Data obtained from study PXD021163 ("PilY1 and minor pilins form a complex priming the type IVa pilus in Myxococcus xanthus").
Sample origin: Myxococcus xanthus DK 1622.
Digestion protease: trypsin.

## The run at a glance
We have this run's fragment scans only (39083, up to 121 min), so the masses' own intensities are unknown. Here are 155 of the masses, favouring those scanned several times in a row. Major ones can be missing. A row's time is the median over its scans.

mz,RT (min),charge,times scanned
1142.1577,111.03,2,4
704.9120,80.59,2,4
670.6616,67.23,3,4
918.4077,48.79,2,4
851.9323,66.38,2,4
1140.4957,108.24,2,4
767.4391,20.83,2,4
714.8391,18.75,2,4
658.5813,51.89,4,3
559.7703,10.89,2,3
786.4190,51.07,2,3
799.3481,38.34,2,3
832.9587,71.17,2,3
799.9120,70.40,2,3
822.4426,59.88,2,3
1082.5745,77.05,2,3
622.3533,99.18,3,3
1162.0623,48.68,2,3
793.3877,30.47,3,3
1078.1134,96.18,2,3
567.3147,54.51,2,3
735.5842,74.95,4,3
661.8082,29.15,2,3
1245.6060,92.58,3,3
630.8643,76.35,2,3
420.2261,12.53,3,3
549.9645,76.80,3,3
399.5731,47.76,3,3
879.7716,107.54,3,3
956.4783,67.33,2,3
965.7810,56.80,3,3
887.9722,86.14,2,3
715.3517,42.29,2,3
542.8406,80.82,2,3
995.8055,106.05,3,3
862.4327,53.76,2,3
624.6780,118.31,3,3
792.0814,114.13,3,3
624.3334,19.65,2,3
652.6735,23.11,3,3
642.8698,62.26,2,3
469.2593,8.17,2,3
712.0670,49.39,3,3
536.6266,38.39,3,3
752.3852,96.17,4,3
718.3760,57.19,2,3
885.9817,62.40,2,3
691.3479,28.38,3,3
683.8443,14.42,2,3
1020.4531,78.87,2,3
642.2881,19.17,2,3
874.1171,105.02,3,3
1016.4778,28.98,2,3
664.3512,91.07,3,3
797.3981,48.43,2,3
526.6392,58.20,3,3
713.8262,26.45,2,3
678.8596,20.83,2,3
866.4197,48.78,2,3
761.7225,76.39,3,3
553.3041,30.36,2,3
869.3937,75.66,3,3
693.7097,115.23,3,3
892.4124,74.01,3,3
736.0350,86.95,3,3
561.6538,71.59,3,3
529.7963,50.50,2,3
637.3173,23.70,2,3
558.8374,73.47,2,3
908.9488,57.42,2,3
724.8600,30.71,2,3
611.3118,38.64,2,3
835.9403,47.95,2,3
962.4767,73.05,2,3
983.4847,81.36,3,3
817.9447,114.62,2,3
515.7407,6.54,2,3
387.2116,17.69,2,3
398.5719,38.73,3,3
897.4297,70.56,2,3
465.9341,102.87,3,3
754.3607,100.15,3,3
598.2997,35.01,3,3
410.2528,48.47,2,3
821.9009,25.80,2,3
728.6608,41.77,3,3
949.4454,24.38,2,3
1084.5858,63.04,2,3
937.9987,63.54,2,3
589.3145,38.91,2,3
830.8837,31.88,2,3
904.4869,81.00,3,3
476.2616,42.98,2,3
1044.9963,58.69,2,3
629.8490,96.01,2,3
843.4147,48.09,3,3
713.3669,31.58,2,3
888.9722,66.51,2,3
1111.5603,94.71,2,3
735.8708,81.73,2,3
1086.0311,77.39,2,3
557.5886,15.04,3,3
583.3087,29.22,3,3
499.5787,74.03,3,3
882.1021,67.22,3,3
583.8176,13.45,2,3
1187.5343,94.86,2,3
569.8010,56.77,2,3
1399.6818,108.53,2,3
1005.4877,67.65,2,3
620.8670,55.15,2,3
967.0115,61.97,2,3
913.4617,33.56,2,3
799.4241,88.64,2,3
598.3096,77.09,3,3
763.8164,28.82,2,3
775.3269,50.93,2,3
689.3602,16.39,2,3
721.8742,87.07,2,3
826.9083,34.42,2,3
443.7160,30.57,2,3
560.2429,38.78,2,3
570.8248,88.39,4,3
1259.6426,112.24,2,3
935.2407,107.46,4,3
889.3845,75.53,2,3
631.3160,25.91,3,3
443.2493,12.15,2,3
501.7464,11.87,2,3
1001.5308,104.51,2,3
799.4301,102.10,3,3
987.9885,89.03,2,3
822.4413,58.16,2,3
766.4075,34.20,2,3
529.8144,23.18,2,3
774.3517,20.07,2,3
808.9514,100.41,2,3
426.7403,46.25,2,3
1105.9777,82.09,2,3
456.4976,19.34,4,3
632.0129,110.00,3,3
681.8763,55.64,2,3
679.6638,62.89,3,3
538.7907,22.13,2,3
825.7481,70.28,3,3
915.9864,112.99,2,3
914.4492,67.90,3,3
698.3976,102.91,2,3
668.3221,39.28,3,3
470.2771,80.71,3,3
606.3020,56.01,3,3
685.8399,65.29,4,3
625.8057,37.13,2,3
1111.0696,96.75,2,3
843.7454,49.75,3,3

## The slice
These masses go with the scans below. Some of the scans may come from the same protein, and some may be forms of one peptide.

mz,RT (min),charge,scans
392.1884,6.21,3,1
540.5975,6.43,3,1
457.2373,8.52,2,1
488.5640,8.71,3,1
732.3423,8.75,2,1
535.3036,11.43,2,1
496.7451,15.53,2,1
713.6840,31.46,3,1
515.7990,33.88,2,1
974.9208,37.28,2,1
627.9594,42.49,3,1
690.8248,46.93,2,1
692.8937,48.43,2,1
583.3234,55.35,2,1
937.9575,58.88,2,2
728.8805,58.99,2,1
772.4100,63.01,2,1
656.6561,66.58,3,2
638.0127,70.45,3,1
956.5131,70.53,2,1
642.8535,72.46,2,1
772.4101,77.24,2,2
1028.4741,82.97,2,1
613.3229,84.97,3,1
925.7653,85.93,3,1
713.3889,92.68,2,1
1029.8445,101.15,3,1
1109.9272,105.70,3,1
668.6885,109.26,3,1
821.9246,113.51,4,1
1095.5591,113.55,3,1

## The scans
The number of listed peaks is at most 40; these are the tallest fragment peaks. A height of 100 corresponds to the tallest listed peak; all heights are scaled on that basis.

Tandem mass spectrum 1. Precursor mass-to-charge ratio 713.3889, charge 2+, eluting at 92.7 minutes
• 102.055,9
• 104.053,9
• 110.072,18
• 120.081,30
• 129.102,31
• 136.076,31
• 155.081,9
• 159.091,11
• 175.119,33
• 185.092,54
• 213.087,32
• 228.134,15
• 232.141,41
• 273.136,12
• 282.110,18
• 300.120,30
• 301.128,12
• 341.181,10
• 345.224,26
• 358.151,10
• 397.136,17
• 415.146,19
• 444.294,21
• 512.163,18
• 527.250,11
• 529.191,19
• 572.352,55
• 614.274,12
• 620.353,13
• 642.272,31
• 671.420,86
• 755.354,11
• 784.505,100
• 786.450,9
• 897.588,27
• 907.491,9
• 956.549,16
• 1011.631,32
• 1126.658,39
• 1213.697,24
Peak identities: 175.119 y1 +R; 232.141 y2 +G; 345.224 y3 +L; 444.294 y4 +V; 572.352 y5 +Q; 671.420 y6 +V; 784.505 y7 +L; 897.588 y8 +L; 1011.631 y9 +N; 1126.658 y10 +D; 1213.697 y11 +S; 213.087 b2 +DP; 300.120 b3 +S; 415.146 b4 +D; 529.191 b5 +N; 642.272 b6 +L; 755.354 b7 +L; 282.110 b3-H2O; 397.136 b4-H2O; 512.163 b5-NH3; 185.092 a2; 614.274 a6; 228.134 internal-NL; 527.250 internal-PSDNL
Best candidate: DPSDNLLVQVLGR
Confidence: near certain
Close rivals: none in contention
Protein: JmjC domain protein (MXAN_4409, Q1D443)

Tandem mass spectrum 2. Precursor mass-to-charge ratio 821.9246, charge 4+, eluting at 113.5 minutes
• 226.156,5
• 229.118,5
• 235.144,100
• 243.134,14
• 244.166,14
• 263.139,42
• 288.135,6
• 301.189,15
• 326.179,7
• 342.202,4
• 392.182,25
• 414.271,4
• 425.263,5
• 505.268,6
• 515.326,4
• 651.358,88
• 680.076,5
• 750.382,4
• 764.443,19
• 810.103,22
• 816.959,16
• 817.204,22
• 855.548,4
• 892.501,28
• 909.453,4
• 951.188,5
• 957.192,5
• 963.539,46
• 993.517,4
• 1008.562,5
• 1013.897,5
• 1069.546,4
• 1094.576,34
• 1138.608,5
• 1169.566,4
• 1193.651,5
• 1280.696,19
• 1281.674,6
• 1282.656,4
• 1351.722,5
Peak identities: 425.263 y3 +LHR; 651.358 y5 +PE; 326.179 y5++; 764.443 y6 +L; 892.501 y7 +Q; 963.539 y8 +A; 1094.576 y9 +M; 1193.651 y10 +V; 1280.696 y11 +S; 1351.722 y12 +A; 263.139 b2 +YV; 392.182 b3 +E; 505.268 b4 +L; 235.144 a2; 226.156 internal-PK; 229.118 internal-VE; 243.134 internal-EL; 342.202 internal-VEL
Best candidate: YVELLSSESPKYYLNFASVMAQLPELHR
Confidence: very likely
Close rivals: none in contention
Protein: JmjC domain protein (MXAN_4409, Q1D443)

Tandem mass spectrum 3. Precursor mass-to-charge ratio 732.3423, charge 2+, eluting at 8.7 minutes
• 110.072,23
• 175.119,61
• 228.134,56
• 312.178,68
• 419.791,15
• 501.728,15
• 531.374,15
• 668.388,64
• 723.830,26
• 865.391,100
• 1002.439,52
Peak identities: 175.119 y1 +R; 312.178 y2 +H; 865.391 y7; 501.728 y8++ +H; 228.134 b2 +LN; 723.830 precursor-NH3++; 110.072 immonium H
Best candidate: LNFSHGTHEEHR
Confidence: very likely
Close rivals: none in contention
Protein: Pyruvate kinase (pyk, Q1D6L5)

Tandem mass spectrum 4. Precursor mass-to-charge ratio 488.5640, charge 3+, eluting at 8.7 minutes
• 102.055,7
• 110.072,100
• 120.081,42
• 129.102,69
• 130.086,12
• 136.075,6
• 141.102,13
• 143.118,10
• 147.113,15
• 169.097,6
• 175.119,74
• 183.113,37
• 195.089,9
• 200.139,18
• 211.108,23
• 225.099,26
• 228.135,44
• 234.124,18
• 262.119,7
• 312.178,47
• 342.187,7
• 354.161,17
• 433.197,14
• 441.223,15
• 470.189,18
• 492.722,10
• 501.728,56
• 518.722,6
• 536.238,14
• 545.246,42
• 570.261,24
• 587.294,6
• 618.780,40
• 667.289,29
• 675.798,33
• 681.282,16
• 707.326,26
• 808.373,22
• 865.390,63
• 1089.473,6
The same neutral mass as scan 3, in a different charge state and at about the same time. Shared peaks include that scan's b2, y1, y2, y7 and y8++.
Peak identities: 175.119 y1 +R; 312.178 y2 +H; 441.223 y3 +E; 570.261 y4 +E; 707.326 y5 +H; 354.161 y5++; 808.373 y6 +T; 865.390 y7 +G; 433.197 y7++; 501.728 y8++ +H; 1089.473 y9 +S; 545.246 y9++; 618.780 y10++ +F; 675.798 y11++ +N; 228.135 b2 +LN; 492.722 y8-H2O++; 536.238 y9-H2O++; 667.289 y11-NH3++; 211.108 b2-NH3; 200.139 a2; 195.089 internal-HG; 225.099 internal-SH; 234.124 internal-NF-CO; 262.119 internal-NF; 102.055 immonium E; 110.072 immonium H; 120.081 immonium F
Best candidate: LNFSHGTHEEHR
Confidence: near certain
Close rivals: none in contention
Protein: Pyruvate kinase (pyk, Q1D6L5)

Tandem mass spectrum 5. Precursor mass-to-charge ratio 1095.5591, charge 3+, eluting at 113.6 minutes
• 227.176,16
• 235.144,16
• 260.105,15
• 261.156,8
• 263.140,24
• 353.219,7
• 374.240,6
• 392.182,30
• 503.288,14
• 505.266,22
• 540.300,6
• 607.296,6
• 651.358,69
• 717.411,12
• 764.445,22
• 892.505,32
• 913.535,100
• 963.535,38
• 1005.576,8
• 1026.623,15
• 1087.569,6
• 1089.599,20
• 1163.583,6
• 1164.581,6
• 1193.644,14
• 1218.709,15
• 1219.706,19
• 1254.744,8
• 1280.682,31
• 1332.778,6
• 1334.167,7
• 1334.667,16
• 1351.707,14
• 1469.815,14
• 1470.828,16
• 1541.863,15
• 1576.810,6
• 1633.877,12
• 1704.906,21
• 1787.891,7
The same neutral mass as scan 2, at another charge and at about the same time. Shared peaks include scan 2's b4, y5, y6, y7, y8, y10, y11 and y12.
Peak identities: 651.358 y5; 764.445 y6 +L; 892.505 y7 +Q; 963.535 y8 +A; 1193.644 y10 +VM; 1280.682 y11 +S; 1351.707 y12 +A; 1334.167 y23++; 263.140 b2 +YV; 392.182 b3 +E; 505.266 b4 +L; 235.144 a2; 1334.667 y23++ M+1
Best candidate: YVELLSSESPKYYLNFASVMAQLPELHR
Confidence: very likely
Close rivals: none in contention
Protein: JmjC domain protein (MXAN_4409, Q1D443)
Further peaks fit a co-eluting peptide: LIMQYASENLIPVTLELGGK/2 at m/z 1095.10, with 227.176 b2; 261.156 y3; 374.240 y4; 717.411 y7; 913.535 y9; 1026.623 y10; 1163.583 b10; 1469.815 y14

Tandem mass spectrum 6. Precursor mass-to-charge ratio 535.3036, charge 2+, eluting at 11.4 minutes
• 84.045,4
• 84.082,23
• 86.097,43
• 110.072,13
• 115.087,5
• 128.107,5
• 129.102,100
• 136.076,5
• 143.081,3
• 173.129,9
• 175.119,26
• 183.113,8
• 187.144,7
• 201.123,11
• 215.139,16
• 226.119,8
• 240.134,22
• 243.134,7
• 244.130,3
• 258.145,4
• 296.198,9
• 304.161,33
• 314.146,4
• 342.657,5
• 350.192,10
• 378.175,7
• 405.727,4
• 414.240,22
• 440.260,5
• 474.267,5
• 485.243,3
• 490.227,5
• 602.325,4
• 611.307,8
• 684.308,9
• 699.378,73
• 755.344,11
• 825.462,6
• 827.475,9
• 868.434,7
Peak identities: 175.119 y1 +R; 304.161 y2 +E; 474.267 y4 +AV; 602.325 y5 +Q; 699.378 y6 +P; 350.192 y6++; 827.475 y7 +K; 414.240 y7++; 243.134 b2 +IE; 405.727 y7-NH3++; 215.139 a2; 226.119 internal-PQ; 240.134 internal-EK-H2O; 258.145 internal-EK; 84.045 immonium E-H2O; 84.082 immonium K-NH3; 86.097 immonium L/I
Best candidate: IEKPQAVER
Confidence: near certain
Close rivals: none in contention
Protein: Pyruvate kinase (pyk, Q1D6L5)

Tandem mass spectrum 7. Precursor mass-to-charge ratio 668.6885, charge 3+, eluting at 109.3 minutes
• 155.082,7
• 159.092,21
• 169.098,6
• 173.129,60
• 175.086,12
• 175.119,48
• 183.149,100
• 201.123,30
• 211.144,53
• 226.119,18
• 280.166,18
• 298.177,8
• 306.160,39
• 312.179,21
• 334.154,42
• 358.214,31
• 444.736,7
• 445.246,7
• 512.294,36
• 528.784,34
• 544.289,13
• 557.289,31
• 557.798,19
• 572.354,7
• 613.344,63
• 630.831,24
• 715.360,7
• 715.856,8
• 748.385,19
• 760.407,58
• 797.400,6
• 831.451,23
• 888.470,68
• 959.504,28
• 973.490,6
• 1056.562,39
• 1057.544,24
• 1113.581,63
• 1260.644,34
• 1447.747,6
Peak identities: 175.119 y1 +R; 312.179 y2 +H; 512.294 y4 +SL; 613.344 y5 +T; 760.407 y6 +F; 831.451 y7 +A; 888.470 y8 +G; 444.736 y8++; 959.504 y9 +A; 1056.562 y10 +P; 528.784 y10++; 1113.581 y11 +G; 557.289 y11++; 1260.644 y12 +F; 630.831 y12++; 797.400 y14++ +FW; 201.123 b2 +LS; 298.177 b3 +P; 715.360 y13-NH3++; 280.166 b3-H2O; 173.129 a2; 155.082 internal-GP; 169.098 internal-PA; 183.149 internal-PI-CO; 211.144 internal-PI; 226.119 internal-GPA; 306.160 internal-FW-CO; 334.154 internal-FW; 358.214 internal-PIF; 445.246 internal-SPIF; 544.289 internal-PIFW; 748.385 internal-PIFWFG; 159.092 immonium W; 715.856 y13-NH3++ M+1
Best candidate: LSPIFWFGPAGAFTSLHR
Confidence: near certain
Close rivals: none in contention
Protein: JmjC domain protein (MXAN_4409, Q1D443)

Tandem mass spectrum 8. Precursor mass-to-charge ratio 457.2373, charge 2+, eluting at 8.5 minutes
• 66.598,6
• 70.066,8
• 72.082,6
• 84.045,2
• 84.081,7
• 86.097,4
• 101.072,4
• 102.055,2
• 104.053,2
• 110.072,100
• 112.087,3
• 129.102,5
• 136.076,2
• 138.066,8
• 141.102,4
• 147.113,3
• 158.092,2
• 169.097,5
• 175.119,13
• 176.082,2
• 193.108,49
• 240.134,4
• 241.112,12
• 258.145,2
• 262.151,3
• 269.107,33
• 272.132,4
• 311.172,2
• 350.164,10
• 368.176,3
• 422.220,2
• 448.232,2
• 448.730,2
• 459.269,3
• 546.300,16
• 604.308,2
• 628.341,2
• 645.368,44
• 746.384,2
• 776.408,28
Peak identities: 175.119 y1 +R; 459.269 y4 +AVN; 546.300 y5 +S; 645.368 y6 +V; 776.408 y7 +M; 269.107 b2 +HM; 368.176 b3 +V; 158.092 y1-NH3; 272.132 y2-NH3; 628.341 y6-NH3; 350.164 b3-H2O; 241.112 a2; 448.232 precursor-H2O++; 240.134 internal-VSA-H2O; 258.145 internal-VSA; 72.082 immonium V; 104.053 immonium M; 110.072 immonium H; 112.087 immonium R-NH3; 448.730 precursor-H2O++ M+1
Best candidate: HMVSAVNR
Confidence: near certain
Close rivals: none in contention
Protein: Pyruvate kinase (pyk, Q1D6L5)

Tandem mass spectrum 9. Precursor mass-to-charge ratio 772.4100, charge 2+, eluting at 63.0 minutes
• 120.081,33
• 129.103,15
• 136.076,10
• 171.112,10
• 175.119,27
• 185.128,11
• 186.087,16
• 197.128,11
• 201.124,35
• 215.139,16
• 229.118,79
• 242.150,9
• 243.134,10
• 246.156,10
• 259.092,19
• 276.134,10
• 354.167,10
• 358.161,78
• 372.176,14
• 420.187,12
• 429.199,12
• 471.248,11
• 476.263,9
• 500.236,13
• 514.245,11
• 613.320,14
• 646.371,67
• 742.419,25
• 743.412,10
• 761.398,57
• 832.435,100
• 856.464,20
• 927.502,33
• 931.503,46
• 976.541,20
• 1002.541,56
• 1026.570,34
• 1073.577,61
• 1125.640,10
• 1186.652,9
Peak identities: 175.119 y1 +R; 246.156 y2 +A; 476.263 y4 +MV; 646.371 y6 +GI; 761.398 y7 +D; 832.435 y8 +A; 931.503 y9 +V; 1002.541 y10 +A; 1073.577 y11 +A; 1186.652 y12 +I; 229.118 b2 +VE; 358.161 b3 +E; 471.248 b4 +I; 613.320 b6 +AA; 201.124 a2; 171.112 internal-AV; 185.128 internal-IA; 215.139 internal-EI-CO; 242.150 internal-AAV; 243.134 internal-EI; 259.092 internal-EE; 354.167 internal-EEI-H2O; 372.176 internal-EEI
Best candidate: VEEIAAVADGIMVAR
Confidence: near certain
Close rivals: none in contention
Protein: Pyruvate kinase (pyk, Q1D6L5)

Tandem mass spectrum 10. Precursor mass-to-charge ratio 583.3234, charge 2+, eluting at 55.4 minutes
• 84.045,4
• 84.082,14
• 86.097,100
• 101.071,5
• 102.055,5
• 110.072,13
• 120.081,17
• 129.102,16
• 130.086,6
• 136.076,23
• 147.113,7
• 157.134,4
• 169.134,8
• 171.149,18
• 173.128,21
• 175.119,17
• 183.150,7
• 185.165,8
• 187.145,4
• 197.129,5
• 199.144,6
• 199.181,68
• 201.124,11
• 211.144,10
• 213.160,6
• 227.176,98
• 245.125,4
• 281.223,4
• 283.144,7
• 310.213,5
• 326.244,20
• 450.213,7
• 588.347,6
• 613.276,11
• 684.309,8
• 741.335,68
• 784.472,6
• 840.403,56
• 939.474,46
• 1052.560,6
Peak identities: 175.119 y1 +R; 450.213 y4 +GMS; 613.276 y5 +Y; 684.309 y6 +A; 741.335 y7 +G; 840.403 y8 +V; 939.474 y9 +V; 1052.560 y10 +L; 227.176 b2 +IL; 326.244 b3 +V; 245.125 y2-NH3; 199.181 a2; 171.149 internal-VV-CO; 185.165 internal-LV-CO; 199.144 internal-VV; 213.160 internal-LV; 86.097 immonium L/I; 136.076 immonium Y
Best candidate: ILVVGAYGMSR
Confidence: near certain
Close rivals: none in contention
Protein: 3-oxoacyl-(Acyl-carrier-protein) synthase (MXAN_0215, Q1DFS6)

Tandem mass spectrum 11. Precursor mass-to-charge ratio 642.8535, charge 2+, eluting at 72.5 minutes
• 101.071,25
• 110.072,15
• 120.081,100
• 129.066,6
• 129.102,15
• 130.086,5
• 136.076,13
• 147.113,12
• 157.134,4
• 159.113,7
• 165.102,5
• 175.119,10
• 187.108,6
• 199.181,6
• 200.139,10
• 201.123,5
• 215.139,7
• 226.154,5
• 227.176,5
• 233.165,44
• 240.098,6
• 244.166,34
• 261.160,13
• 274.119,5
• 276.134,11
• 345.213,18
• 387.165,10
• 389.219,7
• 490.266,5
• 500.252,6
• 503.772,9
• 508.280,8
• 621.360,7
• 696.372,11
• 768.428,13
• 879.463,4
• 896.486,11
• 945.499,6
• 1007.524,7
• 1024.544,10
Peak identities: 147.113 y1 +K; 244.166 y2 +P; 345.213 y3 +T; 508.280 y4 +Y; 621.360 y5 +L; 768.428 y6 +F; 896.486 y7 +Q; 1024.544 y8 +Q; 261.160 b2 +LF; 389.219 b3 +Q; 129.102 y1-H2O; 130.086 y1-NH3; 226.154 y2-H2O; 490.266 y4-H2O; 879.463 y7-NH3; 1007.524 y8-NH3; 503.772 y8-H2O++; 500.252 b4-NH3; 233.165 a2; 276.134 internal-FQ; 101.071 immonium Q; 120.081 immonium F; 136.076 immonium Y
Best candidate: LFQQFLYTPK
Confidence: near certain
Close rivals: none in contention
Protein: DUF2490 domain-containing protein (MXAN_0860, Q1DE02)

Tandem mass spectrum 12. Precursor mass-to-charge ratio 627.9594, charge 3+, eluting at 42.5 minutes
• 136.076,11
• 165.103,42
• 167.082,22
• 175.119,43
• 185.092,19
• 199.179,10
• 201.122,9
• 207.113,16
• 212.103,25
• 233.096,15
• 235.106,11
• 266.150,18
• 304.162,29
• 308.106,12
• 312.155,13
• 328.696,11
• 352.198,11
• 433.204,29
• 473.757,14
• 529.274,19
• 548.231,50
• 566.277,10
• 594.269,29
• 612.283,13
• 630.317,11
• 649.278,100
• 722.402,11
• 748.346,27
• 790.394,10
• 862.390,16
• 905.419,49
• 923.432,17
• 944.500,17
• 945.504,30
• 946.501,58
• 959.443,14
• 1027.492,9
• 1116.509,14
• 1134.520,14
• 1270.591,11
Peak identities: 175.119 y1 +R; 304.162 y2 +E; 433.204 y3 +E; 548.231 y4 +D; 649.278 y5 +T; 748.346 y6 +V; 862.390 y7 +N; 959.443 y8 +P; 1270.591 y11 +PVD; 612.283 b5; 923.432 b8 +PVD; 1134.520 b10 +PN; 594.269 b5-H2O; 790.394 b7-H2O; 905.419 b8-H2O; 1116.509 b10-H2O; 233.096 a2; 201.122 internal-VT; 212.103 internal-PN; 312.155 internal-PVD; 352.198 internal-TLH
Best candidate: EMTLHPVDPNVTDEER
Confidence: near certain
Close rivals: none in contention
Protein: Lipoprotein (MXAN_6537, Q1CY64)

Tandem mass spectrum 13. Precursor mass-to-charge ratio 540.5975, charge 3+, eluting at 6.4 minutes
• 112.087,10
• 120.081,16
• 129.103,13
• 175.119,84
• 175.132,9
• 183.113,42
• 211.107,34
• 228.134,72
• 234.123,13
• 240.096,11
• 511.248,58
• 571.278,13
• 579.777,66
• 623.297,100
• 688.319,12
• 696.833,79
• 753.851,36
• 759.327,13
Compared with scan 4, this peptide measures about 156.10 Da heavier. Recurring here: scan 4's b2 and y1. Moved by the same mass, divided by the ion's charge: that scan's y7++ to 511.248 (y8++ here), y8++ to 579.777 (y9++ here), y9++ to 623.297 (y10++ here), y10++ to 696.833 (y11++ here), y11++ to 753.851 (y12++ here).
Peak identities: 175.119 y1 +R; 511.248 y8++; 579.777 y9++ +H; 623.297 y10++ +S; 696.833 y11++ +F; 753.851 y12++ +N; 228.134 b2 +LN; 688.319 y11-NH3++; 211.107 b2-NH3; 112.087 immonium R-NH3; 120.081 immonium F
Best candidate: LNFSHGTHEEHRR
Confidence: near certain
Close rivals: none in contention
Protein: Pyruvate kinase (pyk, Q1D6L5)

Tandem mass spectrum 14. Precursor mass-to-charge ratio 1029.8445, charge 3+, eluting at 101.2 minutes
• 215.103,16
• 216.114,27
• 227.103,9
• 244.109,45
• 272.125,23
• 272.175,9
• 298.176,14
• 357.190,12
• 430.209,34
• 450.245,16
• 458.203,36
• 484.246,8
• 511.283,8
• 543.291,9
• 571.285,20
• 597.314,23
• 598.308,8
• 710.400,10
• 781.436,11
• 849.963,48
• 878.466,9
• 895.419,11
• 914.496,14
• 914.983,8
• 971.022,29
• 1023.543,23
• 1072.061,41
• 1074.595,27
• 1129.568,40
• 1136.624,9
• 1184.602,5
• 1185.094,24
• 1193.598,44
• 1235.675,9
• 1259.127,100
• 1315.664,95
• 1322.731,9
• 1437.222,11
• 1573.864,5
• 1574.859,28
Peak identities: 878.466 y7; 1074.595 y9 +PV; 849.963 y14++; 914.496 y15++ +E; 971.022 y16++ +L; 1072.061 y18++ +SD; 1129.568 y19++ +D; 1193.598 y20++ +Q; 1259.127 y21++ +M; 1315.664 y22++ +L; 1437.222 y24++ +GW; 215.103 b2 +DV; 272.125 b3 +G; 458.203 b4 +W; 571.285 b5 +L; 1184.602 y20-H2O++; 1185.094 y20-NH3++; 430.209 a4; 543.291 a5; 216.114 internal-GW-CO; 227.103 internal-EP; 244.109 internal-GW; 357.190 internal-GWL
Best candidate: DVGWLMQDSDLEPLREEPVYLAQVER
Confidence: very likely
Close rivals: none in contention
Protein: Lipoprotein (MXAN_6537, Q1CY64)

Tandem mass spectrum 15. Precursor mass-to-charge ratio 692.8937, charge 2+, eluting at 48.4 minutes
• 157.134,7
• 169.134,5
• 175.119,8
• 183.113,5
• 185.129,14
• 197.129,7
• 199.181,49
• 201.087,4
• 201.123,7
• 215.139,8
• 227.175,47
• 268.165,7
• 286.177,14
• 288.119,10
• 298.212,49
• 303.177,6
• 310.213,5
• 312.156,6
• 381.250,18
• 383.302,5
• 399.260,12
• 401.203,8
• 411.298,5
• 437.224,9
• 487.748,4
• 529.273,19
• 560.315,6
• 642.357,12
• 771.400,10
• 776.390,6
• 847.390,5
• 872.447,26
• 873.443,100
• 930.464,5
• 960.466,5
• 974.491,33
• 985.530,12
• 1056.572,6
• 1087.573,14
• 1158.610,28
Peak identities: 175.119 y1 +R; 560.315 y5; 776.390 y7 +SE; 873.443 y8 +P; 437.224 y8++; 974.491 y9 +T; 487.748 y9++; 1087.573 y10 +L; 1158.610 y11 +A; 227.175 b2 +II; 298.212 b3 +A; 411.298 b4 +L; 199.181 a2; 383.302 a4; 157.134 internal-IA-CO; 185.129 internal-IA; 197.129 internal-LT-H2O; 215.139 internal-LT; 268.165 internal-ALT-H2O; 286.177 internal-ALT; 399.260 internal-IALT; 401.203 internal-ETAV
Best candidate: IIALTPSETAVNR
Confidence: near certain
Close rivals: none in contention
Protein: Pyruvate kinase (pyk, Q1D6L5)

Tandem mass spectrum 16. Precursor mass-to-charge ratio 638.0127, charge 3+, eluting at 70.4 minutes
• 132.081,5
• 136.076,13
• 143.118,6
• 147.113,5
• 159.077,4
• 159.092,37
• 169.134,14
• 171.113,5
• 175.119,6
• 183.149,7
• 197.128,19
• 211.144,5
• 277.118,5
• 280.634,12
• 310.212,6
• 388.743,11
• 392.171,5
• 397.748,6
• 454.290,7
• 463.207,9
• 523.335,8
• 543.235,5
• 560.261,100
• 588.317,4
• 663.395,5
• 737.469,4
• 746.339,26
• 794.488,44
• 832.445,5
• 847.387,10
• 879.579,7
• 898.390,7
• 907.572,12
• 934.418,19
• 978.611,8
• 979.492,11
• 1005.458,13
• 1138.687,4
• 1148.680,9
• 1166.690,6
Peak identities: 175.119 y1 +R; 392.171 y3 +C(+57.02)G; 463.207 y4 +A; 560.261 y5 +P; 280.634 y5++; 746.339 y6 +W; 847.387 y7 +T; 934.418 y8 +S; 1005.458 y9 +A; 523.335 b5; 737.469 b7 +LT; 794.488 b8 +G; 397.748 b8++; 907.572 b9 +I; 454.290 b9++; 978.611 b10 +A; 1166.690 b12 +ST; 543.235 y5-NH3; 388.743 b8-H2O++; 1148.680 b12-H2O; 879.579 a9; 1138.687 a12; 143.118 internal-GI-CO; 159.077 internal-TG; 169.134 internal-PV-CO; 171.113 internal-GI; 197.128 internal-PV; 310.212 internal-PVI; 159.092 immonium W
Best candidate: GRPVILTGIASTWPAC(+57.02)GR
Confidence: near certain
Close rivals: none in contention
Protein: JmjC domain protein (MXAN_4409, Q1D443)

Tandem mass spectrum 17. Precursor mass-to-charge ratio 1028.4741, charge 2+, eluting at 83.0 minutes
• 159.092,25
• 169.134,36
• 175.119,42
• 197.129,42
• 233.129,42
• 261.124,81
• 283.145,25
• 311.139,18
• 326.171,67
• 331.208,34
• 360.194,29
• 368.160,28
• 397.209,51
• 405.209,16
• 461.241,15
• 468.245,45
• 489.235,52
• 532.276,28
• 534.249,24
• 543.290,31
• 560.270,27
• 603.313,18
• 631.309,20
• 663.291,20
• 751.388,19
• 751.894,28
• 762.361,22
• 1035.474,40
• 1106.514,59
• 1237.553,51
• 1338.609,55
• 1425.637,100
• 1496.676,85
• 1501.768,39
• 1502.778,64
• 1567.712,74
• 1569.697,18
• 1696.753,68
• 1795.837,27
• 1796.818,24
Peak identities: 175.119 y1 +R; 405.209 y3 +TE; 534.249 y4 +E; 663.291 y5 +E; 762.361 y6 +V; 1035.474 y8 +C(+57.02)I; 1106.514 y9 +A; 1237.553 y10 +M; 1338.609 y11 +T; 1425.637 y12 +S; 1496.676 y13 +A; 1567.712 y14 +A; 1696.753 y15 +E; 1795.837 y16 +V; 261.124 b2 +YP; 360.194 b3 +V; 489.235 b4 +E; 560.270 b5 +A; 631.309 b6 +A; 233.129 a2; 461.241 a4; 532.276 a5; 603.313 a6; 169.134 internal-PV-CO; 197.129 internal-PV; 326.171 internal-PVE; 397.209 internal-PVEA; 468.245 internal-PVEAA
Best candidate: YPVEAASTMAC(+57.02)IVEETER
Confidence: near certain
Close rivals: none in contention
Protein: Pyruvate kinase (pyk, Q1D6L5)

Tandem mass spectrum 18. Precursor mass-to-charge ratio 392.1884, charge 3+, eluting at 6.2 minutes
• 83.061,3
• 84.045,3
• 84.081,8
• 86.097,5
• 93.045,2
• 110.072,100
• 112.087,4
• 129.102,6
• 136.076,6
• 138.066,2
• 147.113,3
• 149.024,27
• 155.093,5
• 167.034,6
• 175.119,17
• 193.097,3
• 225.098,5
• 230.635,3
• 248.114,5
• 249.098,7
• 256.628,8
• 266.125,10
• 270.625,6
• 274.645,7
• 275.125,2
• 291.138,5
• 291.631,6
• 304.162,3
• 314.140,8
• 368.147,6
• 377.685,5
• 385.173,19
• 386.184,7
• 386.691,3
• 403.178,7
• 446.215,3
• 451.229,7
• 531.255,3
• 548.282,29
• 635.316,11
Peak identities: 175.119 y1 +R; 304.162 y2 +E; 451.229 y3 +F; 548.282 y4 +P; 274.645 y4++; 635.316 y5 +S; 386.691 y6++ +H; 266.125 b2 +HQ; 270.625 b4++ +HH; 314.140 b5++ +S; 531.255 y4-NH3; 377.685 y6-H2O++; 446.215 y7-H2O++; 248.114 b2-H2O; 249.098 b2-NH3; 385.173 b3-H2O; 386.184 precursor-H2O+++; 225.098 internal-HS; 275.125 internal-HH; 84.045 immonium E-H2O; 110.072 immonium H; 112.087 immonium R-NH3
Best candidate: HQHHSPFER
Confidence: near certain
Close rivals: none in contention
Protein: Pyruvate kinase (pyk, Q1D6L5)

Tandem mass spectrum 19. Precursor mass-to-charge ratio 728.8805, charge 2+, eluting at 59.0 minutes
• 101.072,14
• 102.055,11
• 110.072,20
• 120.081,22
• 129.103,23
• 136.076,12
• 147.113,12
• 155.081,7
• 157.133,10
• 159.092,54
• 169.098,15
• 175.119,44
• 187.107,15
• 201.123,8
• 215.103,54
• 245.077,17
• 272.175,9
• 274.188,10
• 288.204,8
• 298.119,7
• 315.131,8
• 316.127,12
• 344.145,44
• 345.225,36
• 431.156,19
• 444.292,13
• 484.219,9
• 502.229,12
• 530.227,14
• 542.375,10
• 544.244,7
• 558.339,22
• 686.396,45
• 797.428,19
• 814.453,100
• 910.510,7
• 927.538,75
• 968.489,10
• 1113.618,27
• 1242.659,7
Peak identities: 175.119 y1 +R; 288.204 y2 +I; 345.225 y3 +G; 444.292 y4 +V; 558.339 y5 +N; 686.396 y6 +Q; 814.453 y7 +Q; 927.538 y8 +L; 1113.618 y9 +W; 1242.659 y10 +E; 215.103 b2 +VD; 344.145 b3 +E; 530.227 b4 +W; 797.428 y7-NH3; 910.510 y8-NH3; 187.107 a2; 502.229 a4; 245.077 internal-DE; 298.119 internal-EW-H2O; 316.127 internal-EW; 431.156 internal-DEW; 544.244 internal-DEWL; 101.072 immonium Q; 102.055 immonium E; 159.092 immonium W
Best candidate: VDEWLQQNVGIR
Confidence: near certain
Close rivals: none in contention
Protein: 3-oxoacyl-(Acyl-carrier-protein) synthase (MXAN_0215, Q1DFS6)

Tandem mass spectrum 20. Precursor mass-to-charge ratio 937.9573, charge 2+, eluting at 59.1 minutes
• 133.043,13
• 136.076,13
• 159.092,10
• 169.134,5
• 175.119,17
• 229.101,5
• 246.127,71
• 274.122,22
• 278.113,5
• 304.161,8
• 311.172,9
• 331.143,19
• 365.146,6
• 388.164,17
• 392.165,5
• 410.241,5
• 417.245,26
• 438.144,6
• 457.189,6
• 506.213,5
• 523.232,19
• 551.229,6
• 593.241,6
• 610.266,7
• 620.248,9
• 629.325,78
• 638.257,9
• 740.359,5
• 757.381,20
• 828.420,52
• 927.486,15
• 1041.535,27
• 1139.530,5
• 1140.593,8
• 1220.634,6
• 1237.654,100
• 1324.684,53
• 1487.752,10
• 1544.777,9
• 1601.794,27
Peak identities: 175.119 y1 +R; 304.161 y2 +E; 417.245 y3 +L; 629.325 y5 +PD; 757.381 y6 +Q; 828.420 y7 +A; 927.486 y8 +V; 1041.535 y9 +N; 1140.593 y10 +V; 1237.654 y11 +P; 1324.684 y12 +S; 1487.752 y13 +Y; 1544.777 y14 +G; 1601.794 y15 +G; 274.122 b2 +C(+57.02)L; 331.143 b3 +G; 388.164 b4 +G; 551.229 b5 +Y; 638.257 b6 +S; 740.359 y6-NH3; 1220.634 y11-NH3; 620.248 b6-H2O; 133.043 a1; 246.127 a2; 523.232 a5; 610.266 a6; 278.113 internal-GGY; 311.172 internal-PVN; 365.146 internal-GGYS; 410.241 internal-PVNV; 136.076 immonium Y
Best candidate: C(+57.02)LGGYSPVNVAQPDLER
Confidence: near certain
Close rivals: none in contention
Protein: JmjC domain protein (MXAN_4409, Q1D443)

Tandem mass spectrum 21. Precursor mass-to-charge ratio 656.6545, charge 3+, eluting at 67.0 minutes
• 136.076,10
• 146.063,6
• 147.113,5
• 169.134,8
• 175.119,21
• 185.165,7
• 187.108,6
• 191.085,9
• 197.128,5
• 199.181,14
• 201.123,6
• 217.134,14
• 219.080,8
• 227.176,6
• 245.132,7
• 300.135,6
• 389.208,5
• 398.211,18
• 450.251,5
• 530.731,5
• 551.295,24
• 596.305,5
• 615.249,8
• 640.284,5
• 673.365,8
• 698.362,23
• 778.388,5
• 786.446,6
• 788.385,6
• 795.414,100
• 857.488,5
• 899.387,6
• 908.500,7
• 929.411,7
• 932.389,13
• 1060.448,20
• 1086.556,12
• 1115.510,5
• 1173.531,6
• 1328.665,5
Peak identities: 175.119 y1 +R; 450.251 y3 +FQ; 551.295 y4 +T; 698.362 y5 +F; 795.414 y6 +P; 398.211 y6++; 908.500 y7 +L; 1328.665 y10 +YEQ; 219.080 b2 +MS; 640.284 b6; 932.389 b8 +YE; 1060.448 b9 +Q; 530.731 b9++; 1173.531 b10 +L; 778.388 y6-NH3; 389.208 y6-H2O++; 300.135 b3-H2O; 191.085 a2; 187.108 internal-SV; 136.076 immonium Y
Best candidate: MSVQGHYEQLPFTFQR
Confidence: near certain
Close rivals: none in contention
Protein: Uncharacterized protein (MXAN_2406, Q1D9P7)

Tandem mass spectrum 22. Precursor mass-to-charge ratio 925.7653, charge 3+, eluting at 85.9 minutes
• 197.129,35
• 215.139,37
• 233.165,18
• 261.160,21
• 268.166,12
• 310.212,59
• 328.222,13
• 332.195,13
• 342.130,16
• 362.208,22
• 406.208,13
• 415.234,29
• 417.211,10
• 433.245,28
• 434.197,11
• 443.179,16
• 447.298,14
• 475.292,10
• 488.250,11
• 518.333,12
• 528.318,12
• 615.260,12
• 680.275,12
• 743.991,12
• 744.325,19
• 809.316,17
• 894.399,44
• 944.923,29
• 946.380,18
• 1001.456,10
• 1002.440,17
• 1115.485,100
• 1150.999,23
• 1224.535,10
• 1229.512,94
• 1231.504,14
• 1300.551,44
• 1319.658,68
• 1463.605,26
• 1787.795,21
Peak identities: 406.208 y4; 680.275 y6 +NC(+57.02); 809.316 y7 +E; 946.380 y8 +H; 1229.512 y10 +PW; 615.260 y10++; 1300.551 y11 +A; 1463.605 y12 +Y; 1787.795 y15 +PNL; 894.399 y15++; 944.923 y16++ +T; 1002.440 y17++ +D; 1115.485 y19++ +PE; 1150.999 y20++ +A; 1224.535 y21++ +F; 215.139 b2 +LT; 328.222 b3 +L; 475.292 b4 +F; 197.129 b2-H2O; 310.212 b3-H2O; 528.318 b5-H2O; 447.298 a4; 233.165 internal-LF-CO; 261.160 internal-LF; 332.195 internal-LFA; 342.130 internal-PED; 362.208 internal-TLF; 433.245 internal-TLFA; 443.179 internal-PEDT; 488.250 internal-PNLY
Best candidate: LTLFAPEDTPNLYAPWHENC(+57.02)SSGR
Confidence: near certain
Close rivals: none in contention
Protein: JmjC domain protein (MXAN_4409, Q1D443)

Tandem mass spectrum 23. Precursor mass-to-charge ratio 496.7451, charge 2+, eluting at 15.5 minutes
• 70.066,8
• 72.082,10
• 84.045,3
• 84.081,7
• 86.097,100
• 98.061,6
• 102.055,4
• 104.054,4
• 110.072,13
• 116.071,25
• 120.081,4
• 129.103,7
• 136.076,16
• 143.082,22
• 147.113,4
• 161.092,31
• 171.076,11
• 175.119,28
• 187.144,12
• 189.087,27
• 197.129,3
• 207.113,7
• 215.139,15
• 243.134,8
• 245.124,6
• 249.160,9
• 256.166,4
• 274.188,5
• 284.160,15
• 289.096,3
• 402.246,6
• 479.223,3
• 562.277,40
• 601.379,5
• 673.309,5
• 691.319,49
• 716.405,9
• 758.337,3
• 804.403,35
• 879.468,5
Peak identities: 175.119 y1 +R; 274.188 y2 +V; 402.246 y3 +Q; 562.277 y4 +C(+57.02); 691.319 y5 +E; 804.403 y6 +L; 189.087 b2 +ST; 673.309 y5-H2O; 171.076 b2-H2O; 284.160 b3-H2O; 161.092 a2; 187.144 internal-TL-CO; 197.129 internal-TL-H2O; 215.139 internal-TL; 243.134 internal-LE; 289.096 internal-C(+57.02)Q; 72.082 immonium V; 84.045 immonium E-H2O; 86.097 immonium L/I; 102.055 immonium E
Best candidate: STLEC(+57.02)QVR
Confidence: near certain
Close rivals: none in contention
Protein: JmjC domain protein (MXAN_4409, Q1D443)

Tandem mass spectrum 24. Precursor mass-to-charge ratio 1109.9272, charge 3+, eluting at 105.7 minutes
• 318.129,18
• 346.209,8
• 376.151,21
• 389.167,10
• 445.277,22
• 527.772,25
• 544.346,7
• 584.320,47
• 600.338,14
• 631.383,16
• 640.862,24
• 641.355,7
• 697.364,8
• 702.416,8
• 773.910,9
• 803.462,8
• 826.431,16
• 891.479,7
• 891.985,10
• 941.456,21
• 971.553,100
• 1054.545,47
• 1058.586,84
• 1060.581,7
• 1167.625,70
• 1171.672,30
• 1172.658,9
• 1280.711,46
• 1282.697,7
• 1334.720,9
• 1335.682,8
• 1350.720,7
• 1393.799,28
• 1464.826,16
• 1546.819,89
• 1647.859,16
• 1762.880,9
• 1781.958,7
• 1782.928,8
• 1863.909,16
Peak identities: 346.209 y3 +QAK; 445.277 y4 +V; 544.346 y5 +V; 631.383 y6 +S; 702.416 y7 +A; 803.462 y8 +T; 971.553 y10 +PA; 1058.586 y11 +S; 1171.672 y12 +L; 1334.720 y13 +Y; 1546.819 y15 +PD; 773.910 y15++; 1647.859 y16 +T; 1762.880 y17 +D; 826.431 b8; 941.456 b9 +D; 1054.545 b10 +L; 527.772 b10++; 1167.625 b11 +I; 584.320 b11++; 1280.711 b12 +I; 640.862 b12++; 1393.799 b13 +I; 1464.826 b14 +A; 1781.958 b17 +TDT; 891.479 b17++; 318.129 internal-TDT; 376.151 internal-PDY; 389.167 internal-ATDT; 891.985 b17++ M+1
Best candidate: AGTKPEELDLIIIATDTPDYLSPATASVVQAK
Confidence: near certain
Close rivals: none in contention
Protein: 3-oxoacyl-(Acyl-carrier-protein) synthase (MXAN_0215, Q1DFS6)

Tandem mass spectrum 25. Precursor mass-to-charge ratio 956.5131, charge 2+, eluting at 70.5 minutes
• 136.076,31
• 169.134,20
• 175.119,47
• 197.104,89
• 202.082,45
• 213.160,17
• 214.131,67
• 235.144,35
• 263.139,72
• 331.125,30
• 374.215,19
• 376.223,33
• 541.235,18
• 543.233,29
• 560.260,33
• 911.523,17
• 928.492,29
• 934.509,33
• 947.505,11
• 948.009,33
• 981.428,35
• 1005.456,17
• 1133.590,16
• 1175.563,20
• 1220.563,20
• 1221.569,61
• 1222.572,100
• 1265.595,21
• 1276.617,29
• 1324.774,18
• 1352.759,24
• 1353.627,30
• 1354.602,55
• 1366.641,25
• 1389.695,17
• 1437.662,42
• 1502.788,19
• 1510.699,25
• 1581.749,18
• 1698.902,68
The same neutral mass as scan 16, at another charge and at about the same time. The peaks in common include that scan's y1, y5 and y9.
Peak identities: 175.119 y1 +R; 560.260 y5; 1005.456 y9; 1175.563 y11 +GI; 1276.617 y12 +T; 1389.695 y13 +L; 1502.788 y14 +I; 1698.902 y16 +PV; 214.131 b2 +GR; 1352.759 b13; 543.233 y5-NH3; 197.104 b2-NH3; 1324.774 a13; 947.505 precursor-H2O++; 948.009 precursor-NH3++
Best candidate: GRPVILTGIASTWPAC(+57.02)GR
Confidence: very likely
Close rivals: none in contention
Protein: JmjC domain protein (MXAN_4409, Q1D443)

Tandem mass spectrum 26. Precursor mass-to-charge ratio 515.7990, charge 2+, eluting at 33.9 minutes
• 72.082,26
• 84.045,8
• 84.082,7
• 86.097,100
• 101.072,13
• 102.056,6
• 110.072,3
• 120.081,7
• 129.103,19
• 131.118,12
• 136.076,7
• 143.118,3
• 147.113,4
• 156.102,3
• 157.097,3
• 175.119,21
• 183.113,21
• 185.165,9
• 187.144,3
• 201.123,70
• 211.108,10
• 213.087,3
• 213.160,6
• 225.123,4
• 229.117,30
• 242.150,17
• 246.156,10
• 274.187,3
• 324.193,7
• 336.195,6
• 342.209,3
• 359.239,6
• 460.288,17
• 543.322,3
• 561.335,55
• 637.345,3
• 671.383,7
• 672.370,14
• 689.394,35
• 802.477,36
Peak identities: 175.119 y1 +R; 246.156 y2 +A; 359.239 y3 +L; 460.288 y4 +T; 561.335 y5 +T; 689.394 y6 +Q; 802.477 y7 +L; 229.117 b2 +EV; 543.322 y5-H2O; 671.383 y6-H2O; 672.370 y6-NH3; 336.195 y6-H2O++; 211.108 b2-H2O; 324.193 b3-H2O; 102.056 a1; 201.123 a2; 185.165 internal-VL-CO; 213.160 internal-VL; 242.150 internal-LQ; 72.082 immonium V; 84.045 immonium E-H2O; 86.097 immonium L/I; 101.072 immonium Q
Best candidate: EVLQTTLAR
Confidence: near certain
Close rivals: none in contention
Protein: JmjC domain protein (MXAN_4409, Q1D443)

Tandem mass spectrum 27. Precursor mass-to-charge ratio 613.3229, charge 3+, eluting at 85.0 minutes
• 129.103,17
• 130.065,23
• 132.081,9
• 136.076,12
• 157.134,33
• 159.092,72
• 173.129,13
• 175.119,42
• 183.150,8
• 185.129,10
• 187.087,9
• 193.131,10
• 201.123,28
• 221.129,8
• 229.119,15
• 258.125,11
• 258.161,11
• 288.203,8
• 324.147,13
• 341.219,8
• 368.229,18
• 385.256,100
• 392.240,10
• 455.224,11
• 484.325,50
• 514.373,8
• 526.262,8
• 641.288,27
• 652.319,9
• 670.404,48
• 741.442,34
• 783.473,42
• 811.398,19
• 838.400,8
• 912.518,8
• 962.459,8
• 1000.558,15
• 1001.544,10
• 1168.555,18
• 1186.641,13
Peak identities: 175.119 y1 +R; 288.203 y2 +L; 385.256 y3 +P; 193.131 y3++; 484.325 y4 +V; 670.404 y5 +W; 741.442 y6 +A; 1000.558 y9 +STA; 1186.641 y10 +W; 201.123 b2 +LS; 652.319 b5 +QWH; 838.400 b6 +W; 1168.555 b10; 368.229 y3-NH3; 173.129 a2; 258.125 internal-AW; 324.147 internal-WH; 159.092 immonium W
Best candidate: LSQWHWSTAAWVPLR
Confidence: near certain
Close rivals: none in contention
Protein: JmjC domain protein (MXAN_4409, Q1D443)

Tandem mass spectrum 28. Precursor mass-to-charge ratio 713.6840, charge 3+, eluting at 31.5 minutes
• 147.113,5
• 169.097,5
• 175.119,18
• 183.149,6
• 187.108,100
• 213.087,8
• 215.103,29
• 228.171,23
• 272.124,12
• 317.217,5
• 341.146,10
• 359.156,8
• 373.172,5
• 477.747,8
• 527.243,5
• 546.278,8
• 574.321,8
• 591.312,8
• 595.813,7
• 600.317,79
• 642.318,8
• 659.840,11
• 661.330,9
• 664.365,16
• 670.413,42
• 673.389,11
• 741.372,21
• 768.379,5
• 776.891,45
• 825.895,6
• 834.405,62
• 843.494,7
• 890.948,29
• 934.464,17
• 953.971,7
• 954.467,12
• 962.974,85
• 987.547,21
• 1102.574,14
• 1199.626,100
Peak identities: 175.119 y1 +R; 661.330 y5; 477.747 y7++ +HR; 546.278 y8++ +H; 595.813 y9++ +V; 659.840 y10++ +Q; 741.372 y11++ +Y; 776.891 y12++ +A; 834.405 y13++ +D; 890.948 y14++ +L; 934.464 y15++ +S; 962.974 y16++ +G; 642.318 y16+++; 215.103 b2 +DV; 272.124 b3 +G; 359.156 b4 +S; 768.379 y12-NH3++; 825.895 y13-NH3++; 953.971 y16-H2O++; 954.467 y16-NH3++; 341.146 b4-H2O; 187.108 a2; 373.172 internal-GSLD
Best candidate: DVGSLDAYQVHHRPYPER
Confidence: near certain
Close rivals: none in contention
Protein: JmjC domain protein (MXAN_4409, Q1D443)
Further peaks fit a co-eluting peptide: VKPDGSGIVQEGLK/2 at m/z 713.90, with 147.113 y1; 228.171 b2; 317.217 y3; 574.321 y5; 673.389 y6; 843.494 y8; 987.547 y10; 1102.574 y11; 1199.626 y12

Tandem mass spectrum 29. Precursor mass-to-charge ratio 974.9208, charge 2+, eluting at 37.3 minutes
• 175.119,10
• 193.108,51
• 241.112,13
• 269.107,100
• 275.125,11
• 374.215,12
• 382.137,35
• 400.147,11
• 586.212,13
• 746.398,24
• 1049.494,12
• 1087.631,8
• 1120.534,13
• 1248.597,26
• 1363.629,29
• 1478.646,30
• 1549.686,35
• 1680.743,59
Peak identities: 175.119 y1 +R; 374.215 y4 +GAA; 746.398 y7 +LC(+57.02)V; 1049.494 y10 +TSD; 1120.534 y11 +A; 1248.597 y12 +Q; 1363.629 y13 +D; 1478.646 y14 +D; 1549.686 y15 +A; 1680.743 y16 +M; 269.107 b2 +HM; 400.147 b3 +M; 586.212 b5 +AD; 382.137 b3-H2O; 241.112 a2
Best candidate: HMMADDQATSDLC(+57.02)VGAAR
Confidence: near certain
Close rivals: none in contention
Protein: 3-oxoacyl-(Acyl-carrier-protein) synthase (MXAN_0215, Q1DFS6)

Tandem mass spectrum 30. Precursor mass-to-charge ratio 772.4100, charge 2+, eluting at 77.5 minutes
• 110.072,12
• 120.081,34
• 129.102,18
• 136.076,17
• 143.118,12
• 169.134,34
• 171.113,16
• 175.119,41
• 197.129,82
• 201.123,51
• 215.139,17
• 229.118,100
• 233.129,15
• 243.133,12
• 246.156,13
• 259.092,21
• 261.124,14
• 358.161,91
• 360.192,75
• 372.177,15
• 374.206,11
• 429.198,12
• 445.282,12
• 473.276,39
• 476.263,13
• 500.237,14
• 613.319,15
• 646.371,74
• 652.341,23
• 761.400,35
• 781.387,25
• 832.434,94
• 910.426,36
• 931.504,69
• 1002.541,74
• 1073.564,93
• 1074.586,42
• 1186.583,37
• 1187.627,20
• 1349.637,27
The same precursor as scan 9, but 15 min later. Recurring here: that scan's y1, y2, y4, y6, y7, y8, y9 and y10.
Peak identities: 175.119 y1 +R; 246.156 y2 +A; 476.263 y4 +MV; 646.371 y6 +GI; 761.400 y7 +D; 832.434 y8 +A; 931.504 y9 +V; 1002.541 y10 +A; 229.118 b2 +VE; 358.161 b3 +E; 613.319 b6 +IAA; 201.123 a2; 143.118 internal-AV-CO; 171.113 internal-AV; 215.139 internal-EI-CO; 243.133 internal-EI; 259.092 internal-EE; 372.177 internal-EEI
Best candidate: VEEIAAVADGIMVAR
Confidence: near certain
Close rivals: none in contention
Protein: Pyruvate kinase (pyk, Q1D6L5)

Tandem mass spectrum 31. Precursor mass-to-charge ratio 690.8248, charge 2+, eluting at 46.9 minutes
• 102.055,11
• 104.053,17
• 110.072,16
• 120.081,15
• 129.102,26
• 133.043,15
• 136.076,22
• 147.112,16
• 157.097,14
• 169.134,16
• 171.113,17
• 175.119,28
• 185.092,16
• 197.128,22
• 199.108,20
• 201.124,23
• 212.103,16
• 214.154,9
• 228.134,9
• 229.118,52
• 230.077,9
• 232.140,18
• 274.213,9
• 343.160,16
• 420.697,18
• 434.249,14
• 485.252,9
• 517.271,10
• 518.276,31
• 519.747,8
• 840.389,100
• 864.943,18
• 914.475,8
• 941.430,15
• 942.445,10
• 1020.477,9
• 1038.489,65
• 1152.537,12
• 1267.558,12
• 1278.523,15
Peak identities: 175.119 y1 +R; 485.252 y3 +FY; 840.389 y6 +PEE; 420.697 y6++; 941.430 y7 +T; 1038.489 y8 +P; 519.747 y8++; 1152.537 y9 +N; 1267.558 y10 +D; 229.118 b2 +ID; 343.160 b3 +N; 1020.477 y8-H2O; 201.124 a2; 171.113 internal-PT-CO; 199.108 internal-PT; 212.103 internal-NP; 230.077 internal-DN; 102.055 immonium E; 120.081 immonium F; 136.076 immonium Y
Best candidate: IDNPTPEEFYR
Confidence: near certain
Close rivals: none in contention
Protein: JmjC domain protein (MXAN_4409, Q1D443)

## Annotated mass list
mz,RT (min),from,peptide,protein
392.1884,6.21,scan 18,HQHHSPFER,pyk
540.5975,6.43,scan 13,LNFSHGTHEEHRR,pyk
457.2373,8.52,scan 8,HMVSAVNR,pyk
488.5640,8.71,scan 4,LNFSHGTHEEHR,pyk
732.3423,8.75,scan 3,LNFSHGTHEEHR,pyk
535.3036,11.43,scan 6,IEKPQAVER,pyk
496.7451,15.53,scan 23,STLEC(+57.02)QVR,JmjC domain protein (Q1D443)
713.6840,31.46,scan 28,DVGSLDAYQVHHRPYPER,JmjC domain protein (Q1D443)
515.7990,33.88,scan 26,EVLQTTLAR,JmjC domain protein (Q1D443)
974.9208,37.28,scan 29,HMMADDQATSDLC(+57.02)VGAAR,3-oxoacyl-(Acyl-carrier-protein) synthase (Q1DFS6)
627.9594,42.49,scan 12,EMTLHPVDPNVTDEER,Lipoprotein (Q1CY64)
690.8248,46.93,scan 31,IDNPTPEEFYR,JmjC domain protein (Q1D443)
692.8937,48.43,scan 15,IIALTPSETAVNR,pyk
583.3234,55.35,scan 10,ILVVGAYGMSR,3-oxoacyl-(Acyl-carrier-protein) synthase (Q1DFS6)
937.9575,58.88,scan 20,C(+57.02)LGGYSPVNVAQPDLER,JmjC domain protein (Q1D443)
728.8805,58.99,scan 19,VDEWLQQNVGIR,3-oxoacyl-(Acyl-carrier-protein) synthase (Q1DFS6)
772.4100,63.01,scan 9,VEEIAAVADGIMVAR,pyk
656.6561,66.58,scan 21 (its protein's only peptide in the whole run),MSVQGHYEQLPFTFQR,Uncharacterized protein (Q1D9P7) (rests on one peptide)
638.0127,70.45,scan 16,GRPVILTGIASTWPAC(+57.02)GR,JmjC domain protein (Q1D443)
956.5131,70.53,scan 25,GRPVILTGIASTWPAC(+57.02)GR,JmjC domain protein (Q1D443)
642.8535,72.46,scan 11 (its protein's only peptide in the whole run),LFQQFLYTPK,DUF2490 domain-containing protein (Q1DE02) (rests on one peptide)
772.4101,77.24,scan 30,VEEIAAVADGIMVAR,pyk
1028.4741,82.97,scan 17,YPVEAASTMAC(+57.02)IVEETER,pyk
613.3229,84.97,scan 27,LSQWHWSTAAWVPLR,JmjC domain protein (Q1D443)
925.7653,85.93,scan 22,LTLFAPEDTPNLYAPWHENC(+57.02)SSGR,JmjC domain protein (Q1D443)
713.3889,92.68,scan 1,DPSDNLLVQVLGR,JmjC domain protein (Q1D443)
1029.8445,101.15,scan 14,DVGWLMQDSDLEPLREEPVYLAQVER,Lipoprotein (Q1CY64)
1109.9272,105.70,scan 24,AGTKPEELDLIIIATDTPDYLSPATASVVQAK,3-oxoacyl-(Acyl-carrier-protein) synthase (Q1DFS6)
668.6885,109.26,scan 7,LSPIFWFGPAGAFTSLHR,JmjC domain protein (Q1D443)
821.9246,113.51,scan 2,YVELLSSESPKYYLNFASVMAQLPELHR,JmjC domain protein (Q1D443)
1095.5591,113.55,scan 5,YVELLSSESPKYYLNFASVMAQLPELHR,JmjC domain protein (Q1D443)

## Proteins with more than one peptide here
- Scans 1, 2, 5, 7, 16, 20, 22, 23, 25, 26, 27, 28 and 31: 11 peptides of JmjC domain protein (MXAN_4409, Q1D443). These scans cover residues 11-21, 27-44, 77-131, 138-168, 171-211 and 258-280 of its 288 residues.
- Scans 3, 4, 6, 8, 9, 13, 15, 17, 18 and 30: 8 peptides of Pyruvate kinase (pyk, Q1D6L5). These scans cover residues 33-45, 216-239, 257-264, 315-332, 337-345 and 391-403 of its 466 residues.
- Scans 10, 19, 24 and 29: 4 peptides of 3-oxoacyl-(Acyl-carrier-protein) synthase (MXAN_0215, Q1DFS6). These scans cover residues 31-42, 45-62, 68-99 and 137-147 of its 331 residues.
- Scans 12 and 14: 2 peptides of Lipoprotein (MXAN_6537, Q1CY64). These scans cover residues 171-196 and 328-343 of its 360 residues.